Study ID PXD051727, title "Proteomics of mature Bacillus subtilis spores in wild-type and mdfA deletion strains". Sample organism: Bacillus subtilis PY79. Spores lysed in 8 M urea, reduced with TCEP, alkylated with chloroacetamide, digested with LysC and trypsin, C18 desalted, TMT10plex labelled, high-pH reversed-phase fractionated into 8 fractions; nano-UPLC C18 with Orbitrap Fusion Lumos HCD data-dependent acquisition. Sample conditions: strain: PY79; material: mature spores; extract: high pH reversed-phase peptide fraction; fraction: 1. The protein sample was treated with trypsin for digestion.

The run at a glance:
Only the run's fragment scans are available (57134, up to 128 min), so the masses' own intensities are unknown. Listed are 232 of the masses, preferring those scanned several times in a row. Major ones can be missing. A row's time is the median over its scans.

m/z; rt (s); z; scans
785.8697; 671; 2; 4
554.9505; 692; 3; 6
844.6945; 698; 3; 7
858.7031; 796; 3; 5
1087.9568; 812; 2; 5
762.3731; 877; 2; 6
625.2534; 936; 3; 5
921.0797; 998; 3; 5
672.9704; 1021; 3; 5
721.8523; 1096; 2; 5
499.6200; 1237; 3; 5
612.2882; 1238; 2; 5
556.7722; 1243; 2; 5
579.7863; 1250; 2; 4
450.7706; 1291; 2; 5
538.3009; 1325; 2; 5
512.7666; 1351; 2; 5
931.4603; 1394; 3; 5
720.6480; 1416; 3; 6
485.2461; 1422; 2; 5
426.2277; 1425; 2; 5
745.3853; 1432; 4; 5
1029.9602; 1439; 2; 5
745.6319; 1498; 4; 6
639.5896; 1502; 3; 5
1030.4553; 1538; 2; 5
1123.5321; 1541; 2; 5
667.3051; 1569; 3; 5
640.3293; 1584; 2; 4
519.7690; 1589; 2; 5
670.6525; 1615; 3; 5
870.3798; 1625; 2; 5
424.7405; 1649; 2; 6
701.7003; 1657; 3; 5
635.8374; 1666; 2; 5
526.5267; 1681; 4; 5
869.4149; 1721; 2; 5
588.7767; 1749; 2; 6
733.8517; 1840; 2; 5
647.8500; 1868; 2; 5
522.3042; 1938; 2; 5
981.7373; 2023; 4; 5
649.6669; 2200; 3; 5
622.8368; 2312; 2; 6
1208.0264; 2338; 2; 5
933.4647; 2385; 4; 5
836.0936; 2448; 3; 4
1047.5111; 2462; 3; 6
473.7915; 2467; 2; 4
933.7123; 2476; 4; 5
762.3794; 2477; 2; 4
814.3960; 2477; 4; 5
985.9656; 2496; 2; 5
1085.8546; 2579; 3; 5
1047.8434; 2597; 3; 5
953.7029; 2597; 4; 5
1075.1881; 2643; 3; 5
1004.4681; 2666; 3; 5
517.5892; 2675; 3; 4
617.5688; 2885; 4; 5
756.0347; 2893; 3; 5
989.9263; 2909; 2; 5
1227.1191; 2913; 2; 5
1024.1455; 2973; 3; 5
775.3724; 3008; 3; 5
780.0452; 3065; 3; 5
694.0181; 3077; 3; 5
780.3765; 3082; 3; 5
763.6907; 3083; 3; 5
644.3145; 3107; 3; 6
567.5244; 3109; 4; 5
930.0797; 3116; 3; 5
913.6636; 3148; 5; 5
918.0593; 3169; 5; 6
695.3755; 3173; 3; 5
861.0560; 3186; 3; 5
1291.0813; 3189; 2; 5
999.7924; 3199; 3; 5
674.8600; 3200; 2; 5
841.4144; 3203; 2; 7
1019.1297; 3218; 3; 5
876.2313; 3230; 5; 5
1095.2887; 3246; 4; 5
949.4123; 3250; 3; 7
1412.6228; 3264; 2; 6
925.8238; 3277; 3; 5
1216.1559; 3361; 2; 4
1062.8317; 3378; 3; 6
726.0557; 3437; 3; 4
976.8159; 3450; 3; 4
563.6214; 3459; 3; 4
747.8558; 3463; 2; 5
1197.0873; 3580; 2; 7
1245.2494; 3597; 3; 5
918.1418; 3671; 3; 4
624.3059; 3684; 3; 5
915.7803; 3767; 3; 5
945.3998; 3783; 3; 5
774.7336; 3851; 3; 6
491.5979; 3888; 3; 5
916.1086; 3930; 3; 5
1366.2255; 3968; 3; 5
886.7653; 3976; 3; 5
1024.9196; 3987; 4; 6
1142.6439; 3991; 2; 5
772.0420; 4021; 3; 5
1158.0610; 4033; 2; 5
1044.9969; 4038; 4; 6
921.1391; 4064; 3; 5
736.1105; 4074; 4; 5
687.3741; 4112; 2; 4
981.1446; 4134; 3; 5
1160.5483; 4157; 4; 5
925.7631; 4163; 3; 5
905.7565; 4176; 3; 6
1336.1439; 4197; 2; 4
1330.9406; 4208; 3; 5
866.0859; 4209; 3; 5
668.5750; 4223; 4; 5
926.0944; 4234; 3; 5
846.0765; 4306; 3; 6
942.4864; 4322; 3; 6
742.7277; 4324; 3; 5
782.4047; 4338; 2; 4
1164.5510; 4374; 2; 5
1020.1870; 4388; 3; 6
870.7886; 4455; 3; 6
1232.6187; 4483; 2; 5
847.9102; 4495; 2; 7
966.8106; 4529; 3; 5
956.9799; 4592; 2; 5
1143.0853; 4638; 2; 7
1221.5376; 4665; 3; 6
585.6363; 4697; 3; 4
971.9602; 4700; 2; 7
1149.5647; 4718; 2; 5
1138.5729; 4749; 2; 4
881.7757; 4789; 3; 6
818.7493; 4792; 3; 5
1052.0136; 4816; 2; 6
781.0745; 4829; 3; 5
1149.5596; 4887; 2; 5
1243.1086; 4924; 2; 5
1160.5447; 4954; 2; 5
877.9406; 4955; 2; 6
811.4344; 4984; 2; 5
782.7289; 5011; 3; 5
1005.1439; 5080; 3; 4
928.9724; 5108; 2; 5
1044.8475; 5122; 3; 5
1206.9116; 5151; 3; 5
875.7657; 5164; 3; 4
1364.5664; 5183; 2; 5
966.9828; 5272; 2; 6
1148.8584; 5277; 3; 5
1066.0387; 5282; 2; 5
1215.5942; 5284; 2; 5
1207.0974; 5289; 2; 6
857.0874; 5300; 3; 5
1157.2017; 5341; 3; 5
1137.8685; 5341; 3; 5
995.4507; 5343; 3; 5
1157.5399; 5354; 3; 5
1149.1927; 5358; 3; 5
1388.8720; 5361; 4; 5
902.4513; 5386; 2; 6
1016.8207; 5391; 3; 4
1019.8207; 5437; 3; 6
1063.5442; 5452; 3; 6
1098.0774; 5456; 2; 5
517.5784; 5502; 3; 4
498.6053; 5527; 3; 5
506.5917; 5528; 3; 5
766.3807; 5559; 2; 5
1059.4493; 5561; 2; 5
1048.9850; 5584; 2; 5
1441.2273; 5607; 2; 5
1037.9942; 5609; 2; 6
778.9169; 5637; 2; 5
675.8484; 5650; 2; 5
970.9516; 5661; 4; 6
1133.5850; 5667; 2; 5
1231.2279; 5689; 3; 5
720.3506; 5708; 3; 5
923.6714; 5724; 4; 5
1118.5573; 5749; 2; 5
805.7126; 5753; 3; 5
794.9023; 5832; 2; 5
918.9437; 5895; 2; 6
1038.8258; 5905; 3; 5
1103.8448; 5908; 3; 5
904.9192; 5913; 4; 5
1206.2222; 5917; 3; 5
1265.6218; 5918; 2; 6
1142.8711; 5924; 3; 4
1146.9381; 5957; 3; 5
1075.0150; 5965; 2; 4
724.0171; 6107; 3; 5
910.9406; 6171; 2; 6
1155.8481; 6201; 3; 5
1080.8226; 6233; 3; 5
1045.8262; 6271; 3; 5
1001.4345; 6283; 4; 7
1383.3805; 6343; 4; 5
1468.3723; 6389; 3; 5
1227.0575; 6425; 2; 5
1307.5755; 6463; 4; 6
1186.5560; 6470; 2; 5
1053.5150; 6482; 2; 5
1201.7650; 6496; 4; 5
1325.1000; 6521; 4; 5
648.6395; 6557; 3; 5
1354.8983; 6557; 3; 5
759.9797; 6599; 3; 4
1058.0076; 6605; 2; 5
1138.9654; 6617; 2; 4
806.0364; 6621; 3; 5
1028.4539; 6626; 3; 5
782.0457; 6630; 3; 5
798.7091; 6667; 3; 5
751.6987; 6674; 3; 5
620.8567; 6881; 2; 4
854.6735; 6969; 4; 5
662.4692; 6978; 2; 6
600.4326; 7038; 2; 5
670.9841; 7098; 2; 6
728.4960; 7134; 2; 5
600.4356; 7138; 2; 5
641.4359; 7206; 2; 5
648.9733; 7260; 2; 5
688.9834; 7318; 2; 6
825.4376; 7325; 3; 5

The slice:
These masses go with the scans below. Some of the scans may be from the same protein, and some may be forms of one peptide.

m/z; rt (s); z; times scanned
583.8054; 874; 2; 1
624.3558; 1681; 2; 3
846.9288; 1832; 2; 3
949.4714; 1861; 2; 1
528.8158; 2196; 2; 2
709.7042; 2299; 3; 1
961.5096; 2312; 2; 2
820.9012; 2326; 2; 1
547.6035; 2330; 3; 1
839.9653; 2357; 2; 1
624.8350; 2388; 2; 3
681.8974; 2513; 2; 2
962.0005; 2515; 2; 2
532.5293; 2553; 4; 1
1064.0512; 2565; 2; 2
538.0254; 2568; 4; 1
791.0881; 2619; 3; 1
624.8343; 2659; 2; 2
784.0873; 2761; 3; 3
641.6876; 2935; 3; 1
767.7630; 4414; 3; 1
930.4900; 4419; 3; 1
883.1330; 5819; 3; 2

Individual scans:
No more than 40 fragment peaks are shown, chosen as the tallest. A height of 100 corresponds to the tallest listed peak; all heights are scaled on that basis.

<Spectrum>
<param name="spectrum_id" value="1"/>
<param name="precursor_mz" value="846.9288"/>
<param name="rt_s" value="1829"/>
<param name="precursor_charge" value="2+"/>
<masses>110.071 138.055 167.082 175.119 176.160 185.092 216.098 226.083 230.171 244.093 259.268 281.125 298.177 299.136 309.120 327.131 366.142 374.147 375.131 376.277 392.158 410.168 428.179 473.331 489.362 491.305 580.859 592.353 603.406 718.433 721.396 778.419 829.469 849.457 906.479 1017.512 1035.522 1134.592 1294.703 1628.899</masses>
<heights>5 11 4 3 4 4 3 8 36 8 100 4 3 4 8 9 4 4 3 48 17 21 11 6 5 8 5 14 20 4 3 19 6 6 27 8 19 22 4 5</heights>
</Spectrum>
What each peak is: 376.277 = y1, 491.305 = y2, 592.353 = y3, 721.396 = y4, 778.419 = y5, 849.457 = y6, 906.479 = y7, 1035.522 = y8, 1134.592 = y9, 244.093 = b2, 1017.512 = y8-H2O, 226.083 = b2-H2O, 327.131 = b3-H2O, 428.179 = b4-H2O, 216.098 = a2, 230.171 = tag ion
Best match: ENTTIVEGAGETDK(+229.16)
Match probability: 0.99
Source protein: Chaperonin GroEL (groEL, P28598)

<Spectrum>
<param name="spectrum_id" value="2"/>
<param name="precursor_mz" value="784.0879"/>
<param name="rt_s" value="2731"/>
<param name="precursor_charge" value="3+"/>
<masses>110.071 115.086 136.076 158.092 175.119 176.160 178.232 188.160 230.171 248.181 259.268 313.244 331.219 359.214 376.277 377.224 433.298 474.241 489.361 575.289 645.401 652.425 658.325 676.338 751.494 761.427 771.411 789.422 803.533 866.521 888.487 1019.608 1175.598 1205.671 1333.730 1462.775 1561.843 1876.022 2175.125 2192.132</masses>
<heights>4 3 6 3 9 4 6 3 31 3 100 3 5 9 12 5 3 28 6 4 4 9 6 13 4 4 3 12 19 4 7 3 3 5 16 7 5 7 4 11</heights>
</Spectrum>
What each peak is: 175.119 = y1, 803.533 = y5, 1019.608 = y7, 1205.671 = y9, 1333.730 = y11, 1462.775 = y12, 1561.843 = y13, 359.214 = b1, 474.241 = b2, 575.289 = b3, 676.338 = b4, 789.422 = b5, 888.487 = b6, 158.092 = y1-NH3, 658.325 = b4-H2O, 771.411 = b5-H2O, 331.219 = a1, 761.427 = a5, 230.171 = tag ion
Best match: (+229.16)-EN(+0.98)TTIVEGAGETDK(+229.16)ISAR
Match probability: 0.99
Source protein: Chaperonin GroEL (groEL, P28598)

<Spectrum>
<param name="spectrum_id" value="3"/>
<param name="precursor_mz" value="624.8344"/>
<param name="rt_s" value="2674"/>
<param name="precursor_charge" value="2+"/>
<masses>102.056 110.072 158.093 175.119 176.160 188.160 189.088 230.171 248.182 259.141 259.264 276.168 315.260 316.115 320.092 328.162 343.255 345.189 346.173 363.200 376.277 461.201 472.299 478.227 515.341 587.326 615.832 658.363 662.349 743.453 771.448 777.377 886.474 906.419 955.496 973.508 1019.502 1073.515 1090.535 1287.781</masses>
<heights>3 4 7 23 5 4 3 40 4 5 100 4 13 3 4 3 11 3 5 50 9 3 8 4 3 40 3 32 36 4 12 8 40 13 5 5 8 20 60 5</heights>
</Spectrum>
What each peak is: 175.119 = y1, 276.168 = y2, 363.200 = y3, 478.227 = y4, 662.349 = y6, 777.377 = y7, 906.419 = y8, 343.255 = b1, 472.299 = b2, 587.326 = b3, 658.363 = b4, 771.448 = b5, 886.474 = b6, 973.508 = b7, 158.093 = y1-NH3, 259.141 = y2-NH3, 345.189 = y3-H2O, 346.173 = y3-NH3, 461.201 = y4-NH3, 955.496 = b7-H2O, 315.260 = a1, 743.453 = a5, 615.832 = precursor-H2O 2+, 189.088 = internal-ST, 316.115 = internal-EDA, 102.056 = imm E, 230.171 = tag ion
Best match: (+229.16)-IEDALN(+0.98)STR
Match probability: 0.99
Source protein: Chaperonin GroEL (groEL, P28598)

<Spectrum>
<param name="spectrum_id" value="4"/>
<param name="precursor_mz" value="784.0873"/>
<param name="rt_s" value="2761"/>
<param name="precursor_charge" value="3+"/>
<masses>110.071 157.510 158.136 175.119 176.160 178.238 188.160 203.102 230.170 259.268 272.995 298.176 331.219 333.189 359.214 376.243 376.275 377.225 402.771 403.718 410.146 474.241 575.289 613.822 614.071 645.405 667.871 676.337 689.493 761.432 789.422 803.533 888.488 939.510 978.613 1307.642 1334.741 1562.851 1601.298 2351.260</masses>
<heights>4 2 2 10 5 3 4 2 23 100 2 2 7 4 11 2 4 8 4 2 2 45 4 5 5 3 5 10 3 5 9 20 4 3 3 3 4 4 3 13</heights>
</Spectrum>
Same precursor as scan 2 and at about the same time. The peaks in common include that scan's b1, b2, b3, b4, b5, b6, y1 and y5.
What each peak is: 175.119 = y1, 333.189 = y3, 803.533 = y5, 359.214 = b1, 474.241 = b2, 575.289 = b3, 676.337 = b4, 789.422 = b5, 888.488 = b6, 331.219 = a1, 761.432 = a5, 230.170 = tag ion
Best match: (+229.16)-EN(+0.98)TTIVEGAGETDK(+229.16)ISAR
Match probability: 0.99
Source protein: Chaperonin GroEL (groEL, P28598)

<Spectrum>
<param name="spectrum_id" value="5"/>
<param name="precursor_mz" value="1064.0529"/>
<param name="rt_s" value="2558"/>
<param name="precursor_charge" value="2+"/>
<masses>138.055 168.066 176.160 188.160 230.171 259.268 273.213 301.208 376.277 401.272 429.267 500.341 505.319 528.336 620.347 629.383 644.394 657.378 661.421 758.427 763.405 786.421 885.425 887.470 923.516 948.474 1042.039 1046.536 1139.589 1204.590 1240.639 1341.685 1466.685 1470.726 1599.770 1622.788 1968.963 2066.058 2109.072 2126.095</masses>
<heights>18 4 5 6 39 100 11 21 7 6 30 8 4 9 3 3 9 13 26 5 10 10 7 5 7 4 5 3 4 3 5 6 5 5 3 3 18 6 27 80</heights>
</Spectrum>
What each peak is: 376.277 = y1, 505.319 = y2, 661.421 = y3, 923.516 = y5, 1139.589 = y7, 1240.639 = y8, 1341.685 = y9, 1470.726 = y10, 1599.770 = y11, 301.208 = b1, 429.267 = b2, 528.336 = b3, 657.378 = b4, 786.421 = b5, 887.470 = b6, 1204.590 = b9, 1466.685 = b11, 1622.788 = b12, 644.394 = y3-NH3, 273.213 = a1, 401.272 = a2, 500.341 = a3, 629.383 = a4, 758.427 = a5, 230.171 = tag ion
Best match: (+229.16)-AQVEETTSEFDREK(+229.16)
Match probability: 0.99
Source protein: Chaperonin GroEL (groEL, P28598)

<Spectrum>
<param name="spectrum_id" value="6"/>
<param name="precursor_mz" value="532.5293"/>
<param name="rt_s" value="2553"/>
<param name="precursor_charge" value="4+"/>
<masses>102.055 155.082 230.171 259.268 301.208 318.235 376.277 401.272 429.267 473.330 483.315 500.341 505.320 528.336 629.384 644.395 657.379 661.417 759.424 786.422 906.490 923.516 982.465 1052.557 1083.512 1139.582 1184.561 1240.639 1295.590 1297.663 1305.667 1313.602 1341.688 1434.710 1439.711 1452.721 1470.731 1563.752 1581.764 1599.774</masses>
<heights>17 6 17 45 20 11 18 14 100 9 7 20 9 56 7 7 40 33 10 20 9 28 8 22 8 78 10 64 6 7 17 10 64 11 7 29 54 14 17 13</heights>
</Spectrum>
Same neutral mass as scan 5, in a different charge state and at about the same time. Shared peaks include scan 5's y2, y3, y5, y7, y8, y9, y10 and y11.
What each peak is: 376.277 = y1, 505.320 = y2, 661.417 = y3, 923.516 = y5, 1052.557 = y6, 1139.582 = y7, 1240.639 = y8, 1341.688 = y9, 1470.731 = y10, 1599.774 = y11, 301.208 = b1, 429.267 = b2, 528.336 = b3, 657.379 = b4, 786.422 = b5, 644.395 = y3-NH3, 759.424 = y4-NH3, 906.490 = y5-NH3, 1452.721 = y10-H2O, 1581.764 = y11-H2O, 401.272 = a2, 500.341 = a3, 629.384 = a4, 102.055 = imm E, 230.171 = tag ion
Best match: (+229.16)-AQVEETTSEFDREK(+229.16)
Match probability: 0.99
Source protein: Chaperonin GroEL (groEL, P28598)

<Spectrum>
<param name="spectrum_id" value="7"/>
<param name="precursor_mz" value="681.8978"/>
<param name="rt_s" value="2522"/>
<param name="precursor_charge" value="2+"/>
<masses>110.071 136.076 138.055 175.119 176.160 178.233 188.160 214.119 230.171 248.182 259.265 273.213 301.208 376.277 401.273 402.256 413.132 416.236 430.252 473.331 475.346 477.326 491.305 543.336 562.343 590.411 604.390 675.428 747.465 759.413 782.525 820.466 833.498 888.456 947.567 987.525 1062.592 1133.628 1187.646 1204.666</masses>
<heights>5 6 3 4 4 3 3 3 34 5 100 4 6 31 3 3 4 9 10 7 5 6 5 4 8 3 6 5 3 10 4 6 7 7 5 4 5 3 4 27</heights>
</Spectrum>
What each peak is: 376.277 = y1, 475.346 = y2, 604.390 = y3, 820.466 = y5, 1062.592 = y7, 301.208 = b1, 430.252 = b2, 543.336 = b3, 759.413 = b5, 888.456 = b6, 987.525 = b7, 273.213 = a1, 402.256 = a2, 230.171 = tag ion
Best match: (+229.16)-AEITDEVK(+229.16)
Match probability: 0.99
Source protein: Para-nitrobenzyl esterase (pnbA, P37967)

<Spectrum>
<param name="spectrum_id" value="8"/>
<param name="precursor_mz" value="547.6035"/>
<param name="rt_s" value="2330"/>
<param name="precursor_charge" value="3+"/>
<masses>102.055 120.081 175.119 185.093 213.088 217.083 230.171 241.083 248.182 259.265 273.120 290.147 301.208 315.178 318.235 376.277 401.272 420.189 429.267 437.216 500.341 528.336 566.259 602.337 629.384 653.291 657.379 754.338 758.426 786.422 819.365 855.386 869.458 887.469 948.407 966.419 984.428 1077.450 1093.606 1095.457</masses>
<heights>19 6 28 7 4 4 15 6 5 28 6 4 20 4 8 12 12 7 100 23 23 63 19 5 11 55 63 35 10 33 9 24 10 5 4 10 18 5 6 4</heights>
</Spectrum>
Relative to scan 6, the neutral mass is about 486.30 Da lighter. Recurring here: that scan's b1, b2, b3, b4 and b5. Moved by the same mass: that scan's y3 to 175.119 (y1 here), y5 to 437.216 (y3 here), y6 to 566.259 (y4 here), y7 to 653.291 (y5 here), y8 to 754.338 (y6 here).
What each peak is: 175.119 = y1, 290.147 = y2, 437.216 = y3, 566.259 = y4, 653.291 = y5, 754.338 = y6, 855.386 = y7, 984.428 = y8, 301.208 = b1, 429.267 = b2, 528.336 = b3, 657.379 = b4, 786.422 = b5, 887.469 = b6, 273.120 = y2-NH3, 420.189 = y3-NH3, 966.419 = y8-H2O, 1095.457 = y9-H2O, 869.458 = b6-H2O, 401.272 = a2, 500.341 = a3, 629.384 = a4, 758.426 = a5, 217.083 = internal-SE, 102.055 = imm E, 120.081 = imm F, 230.171 = tag ion
Best match: (+229.16)-AQVEETTSEFDR
Match probability: 0.99
Source protein: Chaperonin GroEL (groEL, P28598)

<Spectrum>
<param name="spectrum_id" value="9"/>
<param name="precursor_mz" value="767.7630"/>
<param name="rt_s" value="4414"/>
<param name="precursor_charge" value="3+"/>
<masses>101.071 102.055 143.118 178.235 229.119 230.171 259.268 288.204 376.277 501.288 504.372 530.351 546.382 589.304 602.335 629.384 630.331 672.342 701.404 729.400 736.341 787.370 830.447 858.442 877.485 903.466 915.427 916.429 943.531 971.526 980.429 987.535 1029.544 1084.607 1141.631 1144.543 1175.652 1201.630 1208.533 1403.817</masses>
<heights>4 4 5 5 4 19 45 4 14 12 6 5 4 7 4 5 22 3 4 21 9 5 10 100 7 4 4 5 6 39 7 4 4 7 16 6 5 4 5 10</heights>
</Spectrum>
What each peak is: nothing assigned
Best match: no peptide assigned

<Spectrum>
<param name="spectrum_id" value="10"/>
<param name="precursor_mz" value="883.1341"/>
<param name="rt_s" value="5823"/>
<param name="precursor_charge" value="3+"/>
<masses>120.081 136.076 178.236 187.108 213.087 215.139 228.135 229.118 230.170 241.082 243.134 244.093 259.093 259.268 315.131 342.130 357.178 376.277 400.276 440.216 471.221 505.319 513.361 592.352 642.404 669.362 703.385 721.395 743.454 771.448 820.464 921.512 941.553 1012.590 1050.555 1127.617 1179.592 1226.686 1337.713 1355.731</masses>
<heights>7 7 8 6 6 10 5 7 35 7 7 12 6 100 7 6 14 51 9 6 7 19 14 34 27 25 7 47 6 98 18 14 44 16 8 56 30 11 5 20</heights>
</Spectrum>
What each peak is: 376.277 = y1, 505.319 = y2, 592.352 = y3, 721.395 = y4, 820.464 = y5, 921.512 = y6, 1050.555 = y7, 1179.592 = y8, 400.276 = b2, 513.361 = b3, 642.404 = b4, 771.448 = b5, 941.553 = b7, 1012.590 = b8, 1127.617 = b9, 1226.686 = b10, 1355.731 = b11, 703.385 = y4-H2O, 1337.713 = b11-H2O, 743.454 = a5, 215.139 = internal-LE-CO, 229.118 = internal-VE, 241.082 = internal-EE-H2O, 243.134 = internal-LE, 244.093 = internal-GAD, 259.093 = internal-EE, 357.178 = internal-IGAD, 230.170 = tag ion
Best match: (+229.16)-AVLEEIGADVEIEETVESEK(+229.16)
Match probability: 0.99
Source protein: Uncharacterized protein YmzA (ymzA, O31798)

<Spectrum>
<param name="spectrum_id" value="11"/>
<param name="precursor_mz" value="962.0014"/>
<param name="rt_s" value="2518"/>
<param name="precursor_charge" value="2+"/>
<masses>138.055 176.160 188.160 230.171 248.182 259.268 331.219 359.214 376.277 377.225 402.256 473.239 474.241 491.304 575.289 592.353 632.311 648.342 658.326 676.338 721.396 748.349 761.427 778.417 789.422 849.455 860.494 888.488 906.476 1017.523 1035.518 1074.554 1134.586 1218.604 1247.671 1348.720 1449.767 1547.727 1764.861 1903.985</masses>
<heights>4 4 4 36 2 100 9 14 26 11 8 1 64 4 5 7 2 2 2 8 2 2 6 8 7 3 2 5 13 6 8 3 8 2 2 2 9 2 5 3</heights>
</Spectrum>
Relative to scan 1, this peptide measures about 230.15 Da heavier. Shared peaks include that scan's y2, y3, y4, y5, y6, y7, y8 and y9. Shifted by that mass: scan 1's b2 to 474.241.
What each peak is: 376.277 = y1, 491.304 = y2, 592.353 = y3, 721.396 = y4, 778.417 = y5, 849.455 = y6, 906.476 = y7, 1035.518 = y8, 1134.586 = y9, 1247.671 = y10, 1348.720 = y11, 1449.767 = y12, 359.214 = b1, 474.241 = b2, 575.289 = b3, 676.338 = b4, 789.422 = b5, 888.488 = b6, 1074.554 = b8, 1547.727 = b13, 658.326 = b4-H2O, 331.219 = a1, 648.342 = a4, 761.427 = a5, 860.494 = a6, 230.171 = tag ion
Best match: (+229.16)-EN(+0.98)TTIVEGAGETDK(+229.16)
Match probability: 0.99
Source protein: Chaperonin GroEL (groEL, P28598)

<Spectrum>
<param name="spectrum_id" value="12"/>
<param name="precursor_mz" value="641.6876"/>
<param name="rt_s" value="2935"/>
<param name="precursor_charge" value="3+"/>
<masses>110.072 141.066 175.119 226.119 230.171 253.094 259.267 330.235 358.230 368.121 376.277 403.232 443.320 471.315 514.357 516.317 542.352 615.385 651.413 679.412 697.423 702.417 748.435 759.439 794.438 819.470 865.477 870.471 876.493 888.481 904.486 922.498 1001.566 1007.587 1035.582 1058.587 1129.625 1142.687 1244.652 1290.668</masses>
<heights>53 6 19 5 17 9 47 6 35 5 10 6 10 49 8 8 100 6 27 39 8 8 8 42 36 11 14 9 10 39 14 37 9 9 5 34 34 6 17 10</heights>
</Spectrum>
What each peak is: 175.119 = y1, 403.232 = y3, 516.317 = y4, 615.385 = y5, 702.417 = y6, 759.439 = y7, 888.481 = y8, 1001.566 = y9, 1058.587 = y10, 1129.625 = y11, 1244.652 = y12, 358.230 = b1, 471.315 = b2, 542.352 = b3, 679.412 = b4, 794.438 = b5, 865.477 = b6, 922.498 = b7, 1035.582 = b8, 870.471 = y8-H2O, 904.486 = b7-H2O, 1290.668 = b11-H2O, 330.235 = a1, 443.320 = a2, 514.357 = a3, 651.413 = a4, 1007.587 = a8, 253.094 = internal-HN(+0.98), 110.072 = imm H, 230.171 = tag ion
Best match: (+229.16)-QIAHN(+0.98)AGLEGSVIVER
Match probability: 0.99
Source protein: Chaperonin GroEL (groEL, P28598)

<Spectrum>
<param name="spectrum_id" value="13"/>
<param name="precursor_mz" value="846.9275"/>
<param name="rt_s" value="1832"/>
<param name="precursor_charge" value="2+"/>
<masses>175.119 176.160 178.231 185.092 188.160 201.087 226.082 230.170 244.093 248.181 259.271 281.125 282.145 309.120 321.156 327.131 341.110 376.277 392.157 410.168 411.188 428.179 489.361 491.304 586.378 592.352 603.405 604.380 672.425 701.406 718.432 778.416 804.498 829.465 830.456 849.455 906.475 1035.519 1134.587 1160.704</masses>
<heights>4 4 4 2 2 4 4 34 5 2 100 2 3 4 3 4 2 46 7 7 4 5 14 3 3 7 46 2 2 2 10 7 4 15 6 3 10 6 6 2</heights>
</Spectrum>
Same precursor as scan 1 and at about the same time. The peaks in common include that scan's y1, y2, y3, y5, y6, y7, y8 and y9.
What each peak is: 376.277 = y1, 491.304 = y2, 592.352 = y3, 778.416 = y5, 849.455 = y6, 906.475 = y7, 1035.519 = y8, 1134.587 = y9, 244.093 = b2, 226.082 = b2-H2O, 327.131 = b3-H2O, 428.179 = b4-H2O, 230.170 = tag ion
Best match: ENTTIVEGAGETDK(+229.16)
Match probability: 0.99
Source protein: Chaperonin GroEL (groEL, P28598)

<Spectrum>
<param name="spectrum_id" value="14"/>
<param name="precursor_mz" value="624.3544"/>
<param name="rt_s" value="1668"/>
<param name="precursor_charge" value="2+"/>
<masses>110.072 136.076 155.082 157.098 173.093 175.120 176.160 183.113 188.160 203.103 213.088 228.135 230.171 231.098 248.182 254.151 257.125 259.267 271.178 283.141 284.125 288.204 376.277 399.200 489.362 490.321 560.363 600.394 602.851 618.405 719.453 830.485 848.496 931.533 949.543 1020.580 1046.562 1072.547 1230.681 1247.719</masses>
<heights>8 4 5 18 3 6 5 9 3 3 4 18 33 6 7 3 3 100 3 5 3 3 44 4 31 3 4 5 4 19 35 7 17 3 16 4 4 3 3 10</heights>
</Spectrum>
What each peak is: 376.277 = y1, 489.362 = y2, 618.405 = y3, 719.453 = y4, 848.496 = y5, 949.543 = y6, 1020.580 = y7, 157.098 = b2, 228.135 = b3, 600.394 = y3-H2O, 830.485 = y5-H2O, 931.533 = y6-H2O, 155.082 = internal-AT-H2O, 173.093 = internal-AT, 203.103 = internal-TE-CO, 213.088 = internal-TE-H2O, 231.098 = internal-TE, 230.171 = tag ion
Best match: VGAATETELK(+229.16)
Match probability: 0.99
Source protein: Chaperonin GroEL (groEL, P28598)

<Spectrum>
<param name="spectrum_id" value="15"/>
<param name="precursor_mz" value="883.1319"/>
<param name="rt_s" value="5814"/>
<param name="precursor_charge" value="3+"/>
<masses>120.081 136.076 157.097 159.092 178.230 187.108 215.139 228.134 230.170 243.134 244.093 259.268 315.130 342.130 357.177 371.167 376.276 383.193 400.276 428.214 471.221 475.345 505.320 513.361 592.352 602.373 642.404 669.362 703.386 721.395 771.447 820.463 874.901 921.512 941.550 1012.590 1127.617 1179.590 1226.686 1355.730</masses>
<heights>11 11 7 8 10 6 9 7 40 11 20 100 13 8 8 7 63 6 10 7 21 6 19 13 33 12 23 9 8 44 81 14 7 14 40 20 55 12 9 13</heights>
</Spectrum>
The same precursor as scan 10 and at about the same time. The peaks in common include that scan's b11, y1, y2, y3, y4, y5, y6 and y8.
What each peak is: 376.276 = y1, 505.320 = y2, 592.352 = y3, 721.395 = y4, 820.463 = y5, 921.512 = y6, 1179.590 = y8, 400.276 = b2, 513.361 = b3, 642.404 = b4, 771.447 = b5, 941.550 = b7, 1012.590 = b8, 1127.617 = b9, 1226.686 = b10, 1355.730 = b11, 703.386 = y4-H2O, 215.139 = internal-LE-CO, 243.134 = internal-LE, 244.093 = internal-GAD, 357.177 = internal-IGAD, 230.170 = tag ion
Best match: (+229.16)-AVLEEIGADVEIEETVESEK(+229.16)
Match probability: 0.99
Source protein: Uncharacterized protein YmzA (ymzA, O31798)

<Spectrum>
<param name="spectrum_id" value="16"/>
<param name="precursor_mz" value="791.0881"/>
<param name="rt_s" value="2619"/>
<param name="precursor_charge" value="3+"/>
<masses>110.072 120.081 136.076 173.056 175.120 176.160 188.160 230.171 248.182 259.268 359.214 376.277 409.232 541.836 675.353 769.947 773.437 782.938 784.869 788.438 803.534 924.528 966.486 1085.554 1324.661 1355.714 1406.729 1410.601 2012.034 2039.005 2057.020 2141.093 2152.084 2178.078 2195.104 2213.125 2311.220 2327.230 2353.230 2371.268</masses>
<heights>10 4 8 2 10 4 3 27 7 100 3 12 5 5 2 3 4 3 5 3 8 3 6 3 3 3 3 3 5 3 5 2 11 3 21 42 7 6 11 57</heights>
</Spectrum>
What each peak is: 175.120 = y1, 803.534 = y5, 1355.714 = y11, 359.214 = b1, 675.353 = b4, 788.438 = b5, 2371.268 = precursor, 230.171 = tag ion
Best match: (+229.16)-ENTTIVEGAGETDK(+229.16)ISAR plus a sodium ion in place of a proton (+21.982 Da), site not determined
Match probability: 0.40
Source protein: Chaperonin GroEL (groEL, P28598), if the peptide is right

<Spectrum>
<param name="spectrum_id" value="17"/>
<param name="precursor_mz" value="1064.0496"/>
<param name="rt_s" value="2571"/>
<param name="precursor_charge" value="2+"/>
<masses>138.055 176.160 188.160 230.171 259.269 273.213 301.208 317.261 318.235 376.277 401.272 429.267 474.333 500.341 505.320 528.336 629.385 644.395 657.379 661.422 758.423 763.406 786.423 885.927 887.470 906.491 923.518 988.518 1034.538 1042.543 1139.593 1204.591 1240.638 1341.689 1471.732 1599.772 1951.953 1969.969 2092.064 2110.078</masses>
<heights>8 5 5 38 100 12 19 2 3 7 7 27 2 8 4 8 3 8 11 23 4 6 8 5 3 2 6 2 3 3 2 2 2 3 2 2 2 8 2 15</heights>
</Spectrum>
The same neutral mass as scan 6, in a different charge state and at about the same time. The peaks in common include scan 6's y1, y2, y3, y5, y7, y8, y9 and y11.
What each peak is: 376.277 = y1, 505.320 = y2, 661.422 = y3, 923.518 = y5, 1139.593 = y7, 1240.638 = y8, 1341.689 = y9, 1599.772 = y11, 301.208 = b1, 429.267 = b2, 528.336 = b3, 657.379 = b4, 786.423 = b5, 887.470 = b6, 988.518 = b7, 1204.591 = b9, 644.395 = y3-NH3, 906.491 = y5-NH3, 273.213 = a1, 401.272 = a2, 500.341 = a3, 629.385 = a4, 758.423 = a5, 230.171 = tag ion
Best match: (+229.16)-AQVEETTSEFDREK(+229.16)
Match probability: 0.99
Source protein: Chaperonin GroEL (groEL, P28598)

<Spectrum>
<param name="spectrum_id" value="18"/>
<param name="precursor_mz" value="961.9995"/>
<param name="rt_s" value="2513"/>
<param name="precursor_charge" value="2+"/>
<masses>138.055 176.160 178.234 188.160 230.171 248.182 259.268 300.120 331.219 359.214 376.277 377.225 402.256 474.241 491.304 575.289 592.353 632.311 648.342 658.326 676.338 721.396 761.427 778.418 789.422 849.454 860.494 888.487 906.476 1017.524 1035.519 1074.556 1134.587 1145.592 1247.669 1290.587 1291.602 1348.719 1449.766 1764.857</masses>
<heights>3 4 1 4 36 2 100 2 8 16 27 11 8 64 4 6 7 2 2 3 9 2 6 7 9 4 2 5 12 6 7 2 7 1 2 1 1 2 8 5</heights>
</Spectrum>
Same precursor as scan 11 and at about the same time. Recurring here: that scan's y5, y6, y7, y8, y9, y10, y11 and y12.
What each peak is: 376.277 = y1, 491.304 = y2, 592.353 = y3, 721.396 = y4, 778.418 = y5, 849.454 = y6, 906.476 = y7, 1035.519 = y8, 1134.587 = y9, 1247.669 = y10, 1348.719 = y11, 1449.766 = y12, 359.214 = b1, 474.241 = b2, 575.289 = b3, 676.338 = b4, 789.422 = b5, 888.487 = b6, 1017.524 = b7, 1074.556 = b8, 1145.592 = b9, 658.326 = b4-H2O, 331.219 = a1, 648.342 = a4, 761.427 = a5, 860.494 = a6, 230.171 = tag ion
Best match: (+229.16)-EN(+0.98)TTIVEGAGETDK(+229.16)
Match probability: 0.99
Source protein: Chaperonin GroEL (groEL, P28598)

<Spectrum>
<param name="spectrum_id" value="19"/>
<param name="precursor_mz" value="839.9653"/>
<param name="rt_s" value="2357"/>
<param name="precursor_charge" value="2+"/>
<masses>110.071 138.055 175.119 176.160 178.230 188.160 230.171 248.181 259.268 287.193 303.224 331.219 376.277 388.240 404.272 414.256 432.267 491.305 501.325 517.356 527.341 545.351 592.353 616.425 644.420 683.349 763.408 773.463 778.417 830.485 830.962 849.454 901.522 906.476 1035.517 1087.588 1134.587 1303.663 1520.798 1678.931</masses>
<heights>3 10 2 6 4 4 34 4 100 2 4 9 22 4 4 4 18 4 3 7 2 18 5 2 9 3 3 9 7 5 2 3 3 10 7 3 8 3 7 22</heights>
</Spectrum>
Relative to scan 13, the neutral mass is about 13.92 Da lighter. Shared peaks include that scan's y1, y2, y3, y5, y6, y7, y8 and y9.
What each peak is: 376.277 = y1, 491.305 = y2, 592.353 = y3, 778.417 = y5, 849.454 = y6, 906.476 = y7, 1035.517 = y8, 1134.587 = y9, 331.219 = b1, 432.267 = b2, 545.351 = b3, 644.420 = b4, 773.463 = b5, 830.485 = b6, 901.522 = b7, 1087.588 = b9, 1303.663 = b11, 414.256 = b2-H2O, 527.341 = b3-H2O, 303.224 = a1, 404.272 = a2, 517.356 = a3, 616.425 = a4, 830.962 = precursor-H2O 2+, 1678.931 = precursor, 230.171 = tag ion
Best match: (+229.16)-TTIVEGAGETDK(+229.16)
Match probability: 0.99
Source protein: Chaperonin GroEL (groEL, P28598)

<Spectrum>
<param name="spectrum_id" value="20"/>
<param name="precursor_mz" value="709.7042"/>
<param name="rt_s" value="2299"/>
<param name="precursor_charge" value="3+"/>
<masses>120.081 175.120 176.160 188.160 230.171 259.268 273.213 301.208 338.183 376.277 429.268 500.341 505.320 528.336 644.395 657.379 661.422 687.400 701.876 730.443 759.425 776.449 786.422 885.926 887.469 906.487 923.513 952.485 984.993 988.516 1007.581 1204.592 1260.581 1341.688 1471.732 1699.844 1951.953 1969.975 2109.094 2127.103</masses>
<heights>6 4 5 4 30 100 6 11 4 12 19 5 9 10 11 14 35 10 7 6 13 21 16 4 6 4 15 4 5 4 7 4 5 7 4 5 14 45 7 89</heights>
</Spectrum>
Same neutral mass as scan 5, at another charge, but 4 min earlier. Recurring here: that scan's b5, b6, b9, y1, y2, y3, y5 and y9.
What each peak is: 376.277 = y1, 505.320 = y2, 661.422 = y3, 776.449 = y4, 923.513 = y5, 1341.688 = y9, 301.208 = b1, 429.268 = b2, 528.336 = b3, 657.379 = b4, 786.422 = b5, 887.469 = b6, 988.516 = b7, 1204.592 = b9, 644.395 = y3-NH3, 759.425 = y4-NH3, 906.487 = y5-NH3, 273.213 = a1, 500.341 = a3, 2127.103 = precursor, 120.081 = imm F, 230.171 = tag ion
Best match: (+229.16)-AQVEETTSEFDREK(+229.16)
Match probability: 0.99
Source protein: Chaperonin GroEL (groEL, P28598)

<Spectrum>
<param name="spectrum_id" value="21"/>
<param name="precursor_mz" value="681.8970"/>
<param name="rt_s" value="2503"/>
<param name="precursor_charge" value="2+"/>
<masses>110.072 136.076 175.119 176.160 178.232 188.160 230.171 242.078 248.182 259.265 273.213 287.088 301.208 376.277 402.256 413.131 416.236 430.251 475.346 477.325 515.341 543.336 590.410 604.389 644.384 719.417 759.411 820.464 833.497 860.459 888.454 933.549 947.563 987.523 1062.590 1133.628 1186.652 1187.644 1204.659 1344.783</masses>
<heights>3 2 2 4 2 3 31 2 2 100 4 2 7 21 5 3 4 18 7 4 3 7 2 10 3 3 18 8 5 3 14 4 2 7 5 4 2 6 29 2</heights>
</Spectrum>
Same precursor as scan 7 and at about the same time. Recurring here: that scan's b5, b6, b7, y1, y2, y3, y5 and y7.
What each peak is: 376.277 = y1, 475.346 = y2, 604.389 = y3, 719.417 = y4, 820.464 = y5, 933.549 = y6, 1062.590 = y7, 301.208 = b1, 430.251 = b2, 543.336 = b3, 644.384 = b4, 759.411 = b5, 888.454 = b6, 987.523 = b7, 273.213 = a1, 402.256 = a2, 515.341 = a3, 860.459 = a6, 230.171 = tag ion
Best match: (+229.16)-AEITDEVK(+229.16)
Match probability: 0.99
Source protein: Para-nitrobenzyl esterase (pnbA, P37967)

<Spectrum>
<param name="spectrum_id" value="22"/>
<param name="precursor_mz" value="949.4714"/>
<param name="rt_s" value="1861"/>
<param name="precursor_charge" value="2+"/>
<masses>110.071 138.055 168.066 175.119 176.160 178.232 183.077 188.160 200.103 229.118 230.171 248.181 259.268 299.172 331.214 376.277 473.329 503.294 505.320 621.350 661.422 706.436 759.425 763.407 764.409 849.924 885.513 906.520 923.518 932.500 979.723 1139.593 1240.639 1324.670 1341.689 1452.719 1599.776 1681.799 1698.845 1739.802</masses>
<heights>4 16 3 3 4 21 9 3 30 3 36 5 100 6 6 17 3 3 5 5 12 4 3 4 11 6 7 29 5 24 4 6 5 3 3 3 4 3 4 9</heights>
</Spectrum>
Against scan 17, this peptide measures about 229.16 Da lighter. Shared peaks include that scan's y1, y2, y3, y5, y7, y8, y9 and y11. Shifted by that mass: that scan's b3 to 299.172.
What each peak is: 376.277 = y1, 505.320 = y2, 661.422 = y3, 923.518 = y5, 1139.593 = y7, 1240.639 = y8, 1341.689 = y9, 1599.776 = y11, 1698.845 = y12, 849.924 = y12 2+, 200.103 = b2, 299.172 = b3, 759.425 = y4-NH3, 1324.670 = y9-NH3, 1452.719 = y10-H2O, 183.077 = b2-NH3, 230.171 = tag ion
Best match: AQVEETTSEFDREK(+229.16)
Match probability: 0.99
Source protein: Chaperonin GroEL (groEL, P28598)

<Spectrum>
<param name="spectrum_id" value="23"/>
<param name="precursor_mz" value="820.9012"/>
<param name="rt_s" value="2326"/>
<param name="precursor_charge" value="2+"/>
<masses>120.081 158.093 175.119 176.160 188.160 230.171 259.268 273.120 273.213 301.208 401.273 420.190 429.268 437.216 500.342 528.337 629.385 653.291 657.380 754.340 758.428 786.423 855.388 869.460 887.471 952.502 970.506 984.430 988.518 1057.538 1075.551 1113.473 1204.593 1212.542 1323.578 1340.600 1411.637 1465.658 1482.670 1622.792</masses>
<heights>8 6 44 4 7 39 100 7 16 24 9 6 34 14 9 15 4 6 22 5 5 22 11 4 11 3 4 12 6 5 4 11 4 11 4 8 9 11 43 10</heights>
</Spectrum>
Same neutral mass as scan 8, in a different charge state and at about the same time. Shared peaks include scan 8's b5, b6, y1, y3, y5, y6, y7 and y8.
What each peak is: 175.119 = y1, 437.216 = y3, 653.291 = y5, 754.340 = y6, 855.388 = y7, 984.430 = y8, 1113.473 = y9, 1212.542 = y10, 1340.600 = y11, 301.208 = b1, 429.268 = b2, 528.337 = b3, 657.380 = b4, 786.423 = b5, 887.471 = b6, 988.518 = b7, 1075.551 = b8, 1204.593 = b9, 158.093 = y1-NH3, 273.120 = y2-NH3, 420.190 = y3-NH3, 1323.578 = y11-NH3, 869.460 = b6-H2O, 970.506 = b7-H2O, 1057.538 = b8-H2O, 273.213 = a1, 401.273 = a2, 500.342 = a3, 629.385 = a4, 758.428 = a5, 120.081 = imm F, 230.171 = tag ion
Best match: (+229.16)-AQVEETTSEFDR
Match probability: 0.99
Source protein: Chaperonin GroEL (groEL, P28598)

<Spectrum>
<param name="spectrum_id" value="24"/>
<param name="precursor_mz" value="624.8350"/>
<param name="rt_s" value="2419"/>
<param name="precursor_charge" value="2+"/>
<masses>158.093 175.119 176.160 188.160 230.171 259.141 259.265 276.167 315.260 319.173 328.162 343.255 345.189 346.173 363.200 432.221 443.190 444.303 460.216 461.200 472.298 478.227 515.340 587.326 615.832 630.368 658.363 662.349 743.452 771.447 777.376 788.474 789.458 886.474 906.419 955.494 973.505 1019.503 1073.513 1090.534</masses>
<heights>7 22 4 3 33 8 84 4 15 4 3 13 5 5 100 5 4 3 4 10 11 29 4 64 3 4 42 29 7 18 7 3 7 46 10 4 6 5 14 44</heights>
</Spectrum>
Same precursor as scan 3, but 4 min earlier. The peaks in common include scan 3's b7, y1, y2, y3, y4, y6, y7 and y8.
What each peak is: 175.119 = y1, 276.167 = y2, 363.200 = y3, 478.227 = y4, 662.349 = y6, 777.376 = y7, 906.419 = y8, 343.255 = b1, 472.298 = b2, 587.326 = b3, 658.363 = b4, 771.447 = b5, 886.474 = b6, 973.505 = b7, 158.093 = y1-NH3, 259.141 = y2-NH3, 345.189 = y3-H2O, 346.173 = y3-NH3, 460.216 = y4-H2O, 461.200 = y4-NH3, 955.494 = b7-H2O, 315.260 = a1, 444.303 = a2, 630.368 = a4, 743.452 = a5, 615.832 = precursor-H2O 2+, 230.171 = tag ion
Best match: (+229.16)-IEDALN(+0.98)STR
Match probability: 0.99
Source protein: Chaperonin GroEL (groEL, P28598)

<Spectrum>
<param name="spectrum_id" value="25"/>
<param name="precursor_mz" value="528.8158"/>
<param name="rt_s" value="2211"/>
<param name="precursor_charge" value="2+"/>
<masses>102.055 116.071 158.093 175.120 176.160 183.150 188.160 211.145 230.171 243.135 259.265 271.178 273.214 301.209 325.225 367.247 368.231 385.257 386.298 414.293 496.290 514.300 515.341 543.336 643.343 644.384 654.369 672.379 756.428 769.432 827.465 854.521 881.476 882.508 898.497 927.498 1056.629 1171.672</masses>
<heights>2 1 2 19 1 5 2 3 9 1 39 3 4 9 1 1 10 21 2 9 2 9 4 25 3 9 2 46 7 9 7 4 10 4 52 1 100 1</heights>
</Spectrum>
What each peak is: 175.120 = y1, 385.257 = y3, 514.300 = y4, 643.343 = y5, 756.428 = y6, 301.209 = b1, 414.293 = b2, 543.336 = b3, 672.379 = b4, 769.432 = b5, 158.093 = y1-NH3, 271.178 = y2-NH3, 367.247 = y3-H2O, 368.231 = y3-NH3, 496.290 = y4-H2O, 654.369 = b4-H2O, 273.214 = a1, 386.298 = a2, 515.341 = a3, 644.384 = a4, 1056.629 = precursor, 183.150 = internal-PI-CO, 211.145 = internal-PI, 243.135 = internal-LE, 102.055 = imm E, 230.171 = tag ion
Best match: (+229.16)-ALEEPIR
Match probability: 0.99
Source protein: Chaperonin GroEL (groEL, P28598)

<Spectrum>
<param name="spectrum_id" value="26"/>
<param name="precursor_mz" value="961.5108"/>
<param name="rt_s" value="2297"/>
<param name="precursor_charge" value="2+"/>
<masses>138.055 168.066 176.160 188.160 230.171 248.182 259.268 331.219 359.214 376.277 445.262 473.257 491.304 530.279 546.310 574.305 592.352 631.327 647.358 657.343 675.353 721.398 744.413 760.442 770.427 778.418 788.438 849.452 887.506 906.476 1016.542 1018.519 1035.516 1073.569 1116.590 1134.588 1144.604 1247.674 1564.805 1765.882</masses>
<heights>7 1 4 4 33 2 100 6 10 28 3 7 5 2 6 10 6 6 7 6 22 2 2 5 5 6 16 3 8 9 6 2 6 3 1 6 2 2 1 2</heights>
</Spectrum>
Relative to scan 1, this peptide measures about 229.16 Da heavier. Recurring here: that scan's y2, y3, y4, y5, y6, y7, y8 and y9. Shifted by that mass: scan 1's b2 to 473.257.
What each peak is: 376.277 = y1, 491.304 = y2, 592.352 = y3, 721.398 = y4, 778.418 = y5, 849.452 = y6, 906.476 = y7, 1035.516 = y8, 1134.588 = y9, 1247.674 = y10, 359.214 = b1, 473.257 = b2, 574.305 = b3, 675.353 = b4, 788.438 = b5, 887.506 = b6, 1016.542 = b7, 1073.569 = b8, 1144.604 = b9, 657.343 = b4-H2O, 770.427 = b5-H2O, 331.219 = a1, 445.262 = a2, 546.310 = a3, 647.358 = a4, 760.442 = a5, 230.171 = tag ion
Best match: (+229.16)-ENTTIVEGAGETDK(+229.16)
Match probability: 0.99
Source protein: Chaperonin GroEL (groEL, P28598)

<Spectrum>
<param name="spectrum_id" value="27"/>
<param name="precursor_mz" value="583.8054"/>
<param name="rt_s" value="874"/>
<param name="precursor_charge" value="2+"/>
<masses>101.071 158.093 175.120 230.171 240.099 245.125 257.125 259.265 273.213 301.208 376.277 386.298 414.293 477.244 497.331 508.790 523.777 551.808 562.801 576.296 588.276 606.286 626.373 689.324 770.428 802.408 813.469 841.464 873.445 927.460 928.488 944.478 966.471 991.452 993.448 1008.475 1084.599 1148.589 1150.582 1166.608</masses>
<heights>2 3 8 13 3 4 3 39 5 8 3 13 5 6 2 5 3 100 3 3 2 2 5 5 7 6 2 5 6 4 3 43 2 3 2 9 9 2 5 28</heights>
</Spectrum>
What each peak is: 175.120 = y1, 477.244 = y5, 606.286 = y6, 301.208 = b1, 414.293 = b2, 158.093 = y1-NH3, 245.125 = y2-NH3, 588.276 = y6-H2O, 689.324 = y7-CH4SO, 802.408 = y8-CH4SO, 497.331 = b3-CH4SO, 626.373 = b4-CH4SO, 770.428 = b6-CH4SO, 841.464 = b7-CH4SO, 273.213 = a1, 386.298 = a2, 551.808 = precursor-CH4SO 2+, 1166.608 = precursor, 230.171 = tag ion
Best match: (+229.16)-AIM(+15.99)ESGASR
Match probability: 0.90
Source protein: Para-nitrobenzyl esterase (pnbA, P37967)

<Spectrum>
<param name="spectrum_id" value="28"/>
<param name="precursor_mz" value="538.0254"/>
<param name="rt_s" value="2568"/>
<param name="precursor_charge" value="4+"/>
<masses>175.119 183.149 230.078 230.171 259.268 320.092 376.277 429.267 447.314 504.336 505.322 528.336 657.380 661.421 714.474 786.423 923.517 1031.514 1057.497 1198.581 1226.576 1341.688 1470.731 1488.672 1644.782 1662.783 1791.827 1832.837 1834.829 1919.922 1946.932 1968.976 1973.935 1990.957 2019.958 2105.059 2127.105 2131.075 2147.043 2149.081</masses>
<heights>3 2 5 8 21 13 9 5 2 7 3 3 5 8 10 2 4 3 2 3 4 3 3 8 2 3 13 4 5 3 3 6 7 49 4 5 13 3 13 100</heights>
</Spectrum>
What each peak is: 376.277 = y1, 505.322 = y2, 661.421 = y3, 923.517 = y5, 1341.688 = y9, 1470.731 = y10, 429.267 = b2, 528.336 = b3, 1226.576 = b9, 1488.672 = b11, 1644.782 = b12, 1198.581 = a9, 2149.081 = precursor, 230.171 = tag ion
Best match: (+229.16)-AQVEETTSEFDREK(+229.16) with a sodium ion in place of a proton (+21.982 Da) (unlocalised)
Match probability: 0.40
Source protein: Chaperonin GroEL (groEL, P28598), if the peptide is right

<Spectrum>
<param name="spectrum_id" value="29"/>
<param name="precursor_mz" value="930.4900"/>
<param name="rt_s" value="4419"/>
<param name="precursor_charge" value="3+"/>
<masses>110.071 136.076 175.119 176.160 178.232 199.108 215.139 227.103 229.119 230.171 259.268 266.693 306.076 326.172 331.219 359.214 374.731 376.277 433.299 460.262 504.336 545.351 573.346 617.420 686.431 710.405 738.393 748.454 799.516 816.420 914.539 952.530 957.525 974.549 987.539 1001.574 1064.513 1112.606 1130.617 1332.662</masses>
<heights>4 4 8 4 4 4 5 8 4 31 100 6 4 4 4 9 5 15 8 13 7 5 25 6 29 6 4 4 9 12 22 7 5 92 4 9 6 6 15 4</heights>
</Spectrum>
What each peak is: 175.119 = y1, 266.693 = y2 2+, 748.454 = y4, 374.731 = y4 2+, 974.549 = y6, 1332.662 = y9, 359.214 = b1, 460.262 = b2, 573.346 = b3, 686.431 = b4, 799.516 = b5, 914.539 = b6, 1001.574 = b7, 1130.617 = b8, 957.525 = y6-NH3, 1112.606 = b8-H2O, 545.351 = a3, 199.108 = internal-PE-CO, 215.139 = internal-TL, 227.103 = internal-PE, 229.119 = internal-LD, 230.171 = tag ion
Best match: (+229.16)-ETLILDSEITIENDPESEK(+229.16)R
Match probability: 0.90
Source protein: Para-nitrobenzyl esterase (pnbA, P37967)

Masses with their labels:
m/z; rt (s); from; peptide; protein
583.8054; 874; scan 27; (+229.16)-AIM(+15.99)ESGASR; pnbA
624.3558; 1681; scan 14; VGAATETELK(+229.16); groEL
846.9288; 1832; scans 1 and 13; ENTTIVEGAGETDK(+229.16); groEL
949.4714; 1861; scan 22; AQVEETTSEFDREK(+229.16); groEL
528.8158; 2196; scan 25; (+229.16)-ALEEPIR; groEL
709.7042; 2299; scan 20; (+229.16)-AQVEETTSEFDREK(+229.16); groEL
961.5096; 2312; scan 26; (+229.16)-ENTTIVEGAGETDK(+229.16); groEL
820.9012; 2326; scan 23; (+229.16)-AQVEETTSEFDR; groEL
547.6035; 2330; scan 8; (+229.16)-AQVEETTSEFDR; groEL
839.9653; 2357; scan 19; (+229.16)-TTIVEGAGETDK(+229.16); groEL
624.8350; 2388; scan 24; (+229.16)-IEDALN(+0.98)STR; groEL
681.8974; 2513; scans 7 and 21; (+229.16)-AEITDEVK(+229.16); pnbA
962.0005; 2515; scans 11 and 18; (+229.16)-EN(+0.98)TTIVEGAGETDK(+229.16); groEL
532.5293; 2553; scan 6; (+229.16)-AQVEETTSEFDREK(+229.16); groEL
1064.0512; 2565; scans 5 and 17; (+229.16)-AQVEETTSEFDREK(+229.16); groEL
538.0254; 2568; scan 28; (+229.16)-AQVEETTSEFDREK(+229.16), carrying a sodium ion in place of a proton (+21.982 Da) at an undetermined site (only a guess); groEL, if the peptide is right
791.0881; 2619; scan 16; (+229.16)-ENTTIVEGAGETDK(+229.16)ISAR with a sodium ion in place of a proton (+21.982 Da); the site is not settled (only a guess); groEL, if the peptide is right
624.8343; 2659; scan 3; (+229.16)-IEDALN(+0.98)STR; groEL
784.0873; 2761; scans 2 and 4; (+229.16)-EN(+0.98)TTIVEGAGETDK(+229.16)ISAR; groEL
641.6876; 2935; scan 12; (+229.16)-QIAHN(+0.98)AGLEGSVIVER; groEL
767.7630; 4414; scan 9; no label; -
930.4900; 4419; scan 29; (+229.16)-ETLILDSEITIENDPESEK(+229.16)R; pnbA
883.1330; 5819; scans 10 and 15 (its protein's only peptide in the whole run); (+229.16)-AVLEEIGADVEIEETVESEK(+229.16); ymzA (rests on one peptide)

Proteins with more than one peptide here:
- Scans 1, 2, 3, 4, 5, 6, 8, 11, 12, 13, 14, 17, 18, 19, 20, 22, 23, 24, 25 and 26: 9 peptides of Chaperonin GroEL (groEL, P28598). These scans cover residues 326-343, 349-362, 379-388, 394-402 and 443-465 of its 544 residues. Scans 16 and 28 may belong here too.
- Scans 7, 21, 27 and 29: 3 peptides of Para-nitrobenzyl esterase (pnbA, P37967). These scans cover residues 211-219, 419-426 and 461-480 of its 489 residues.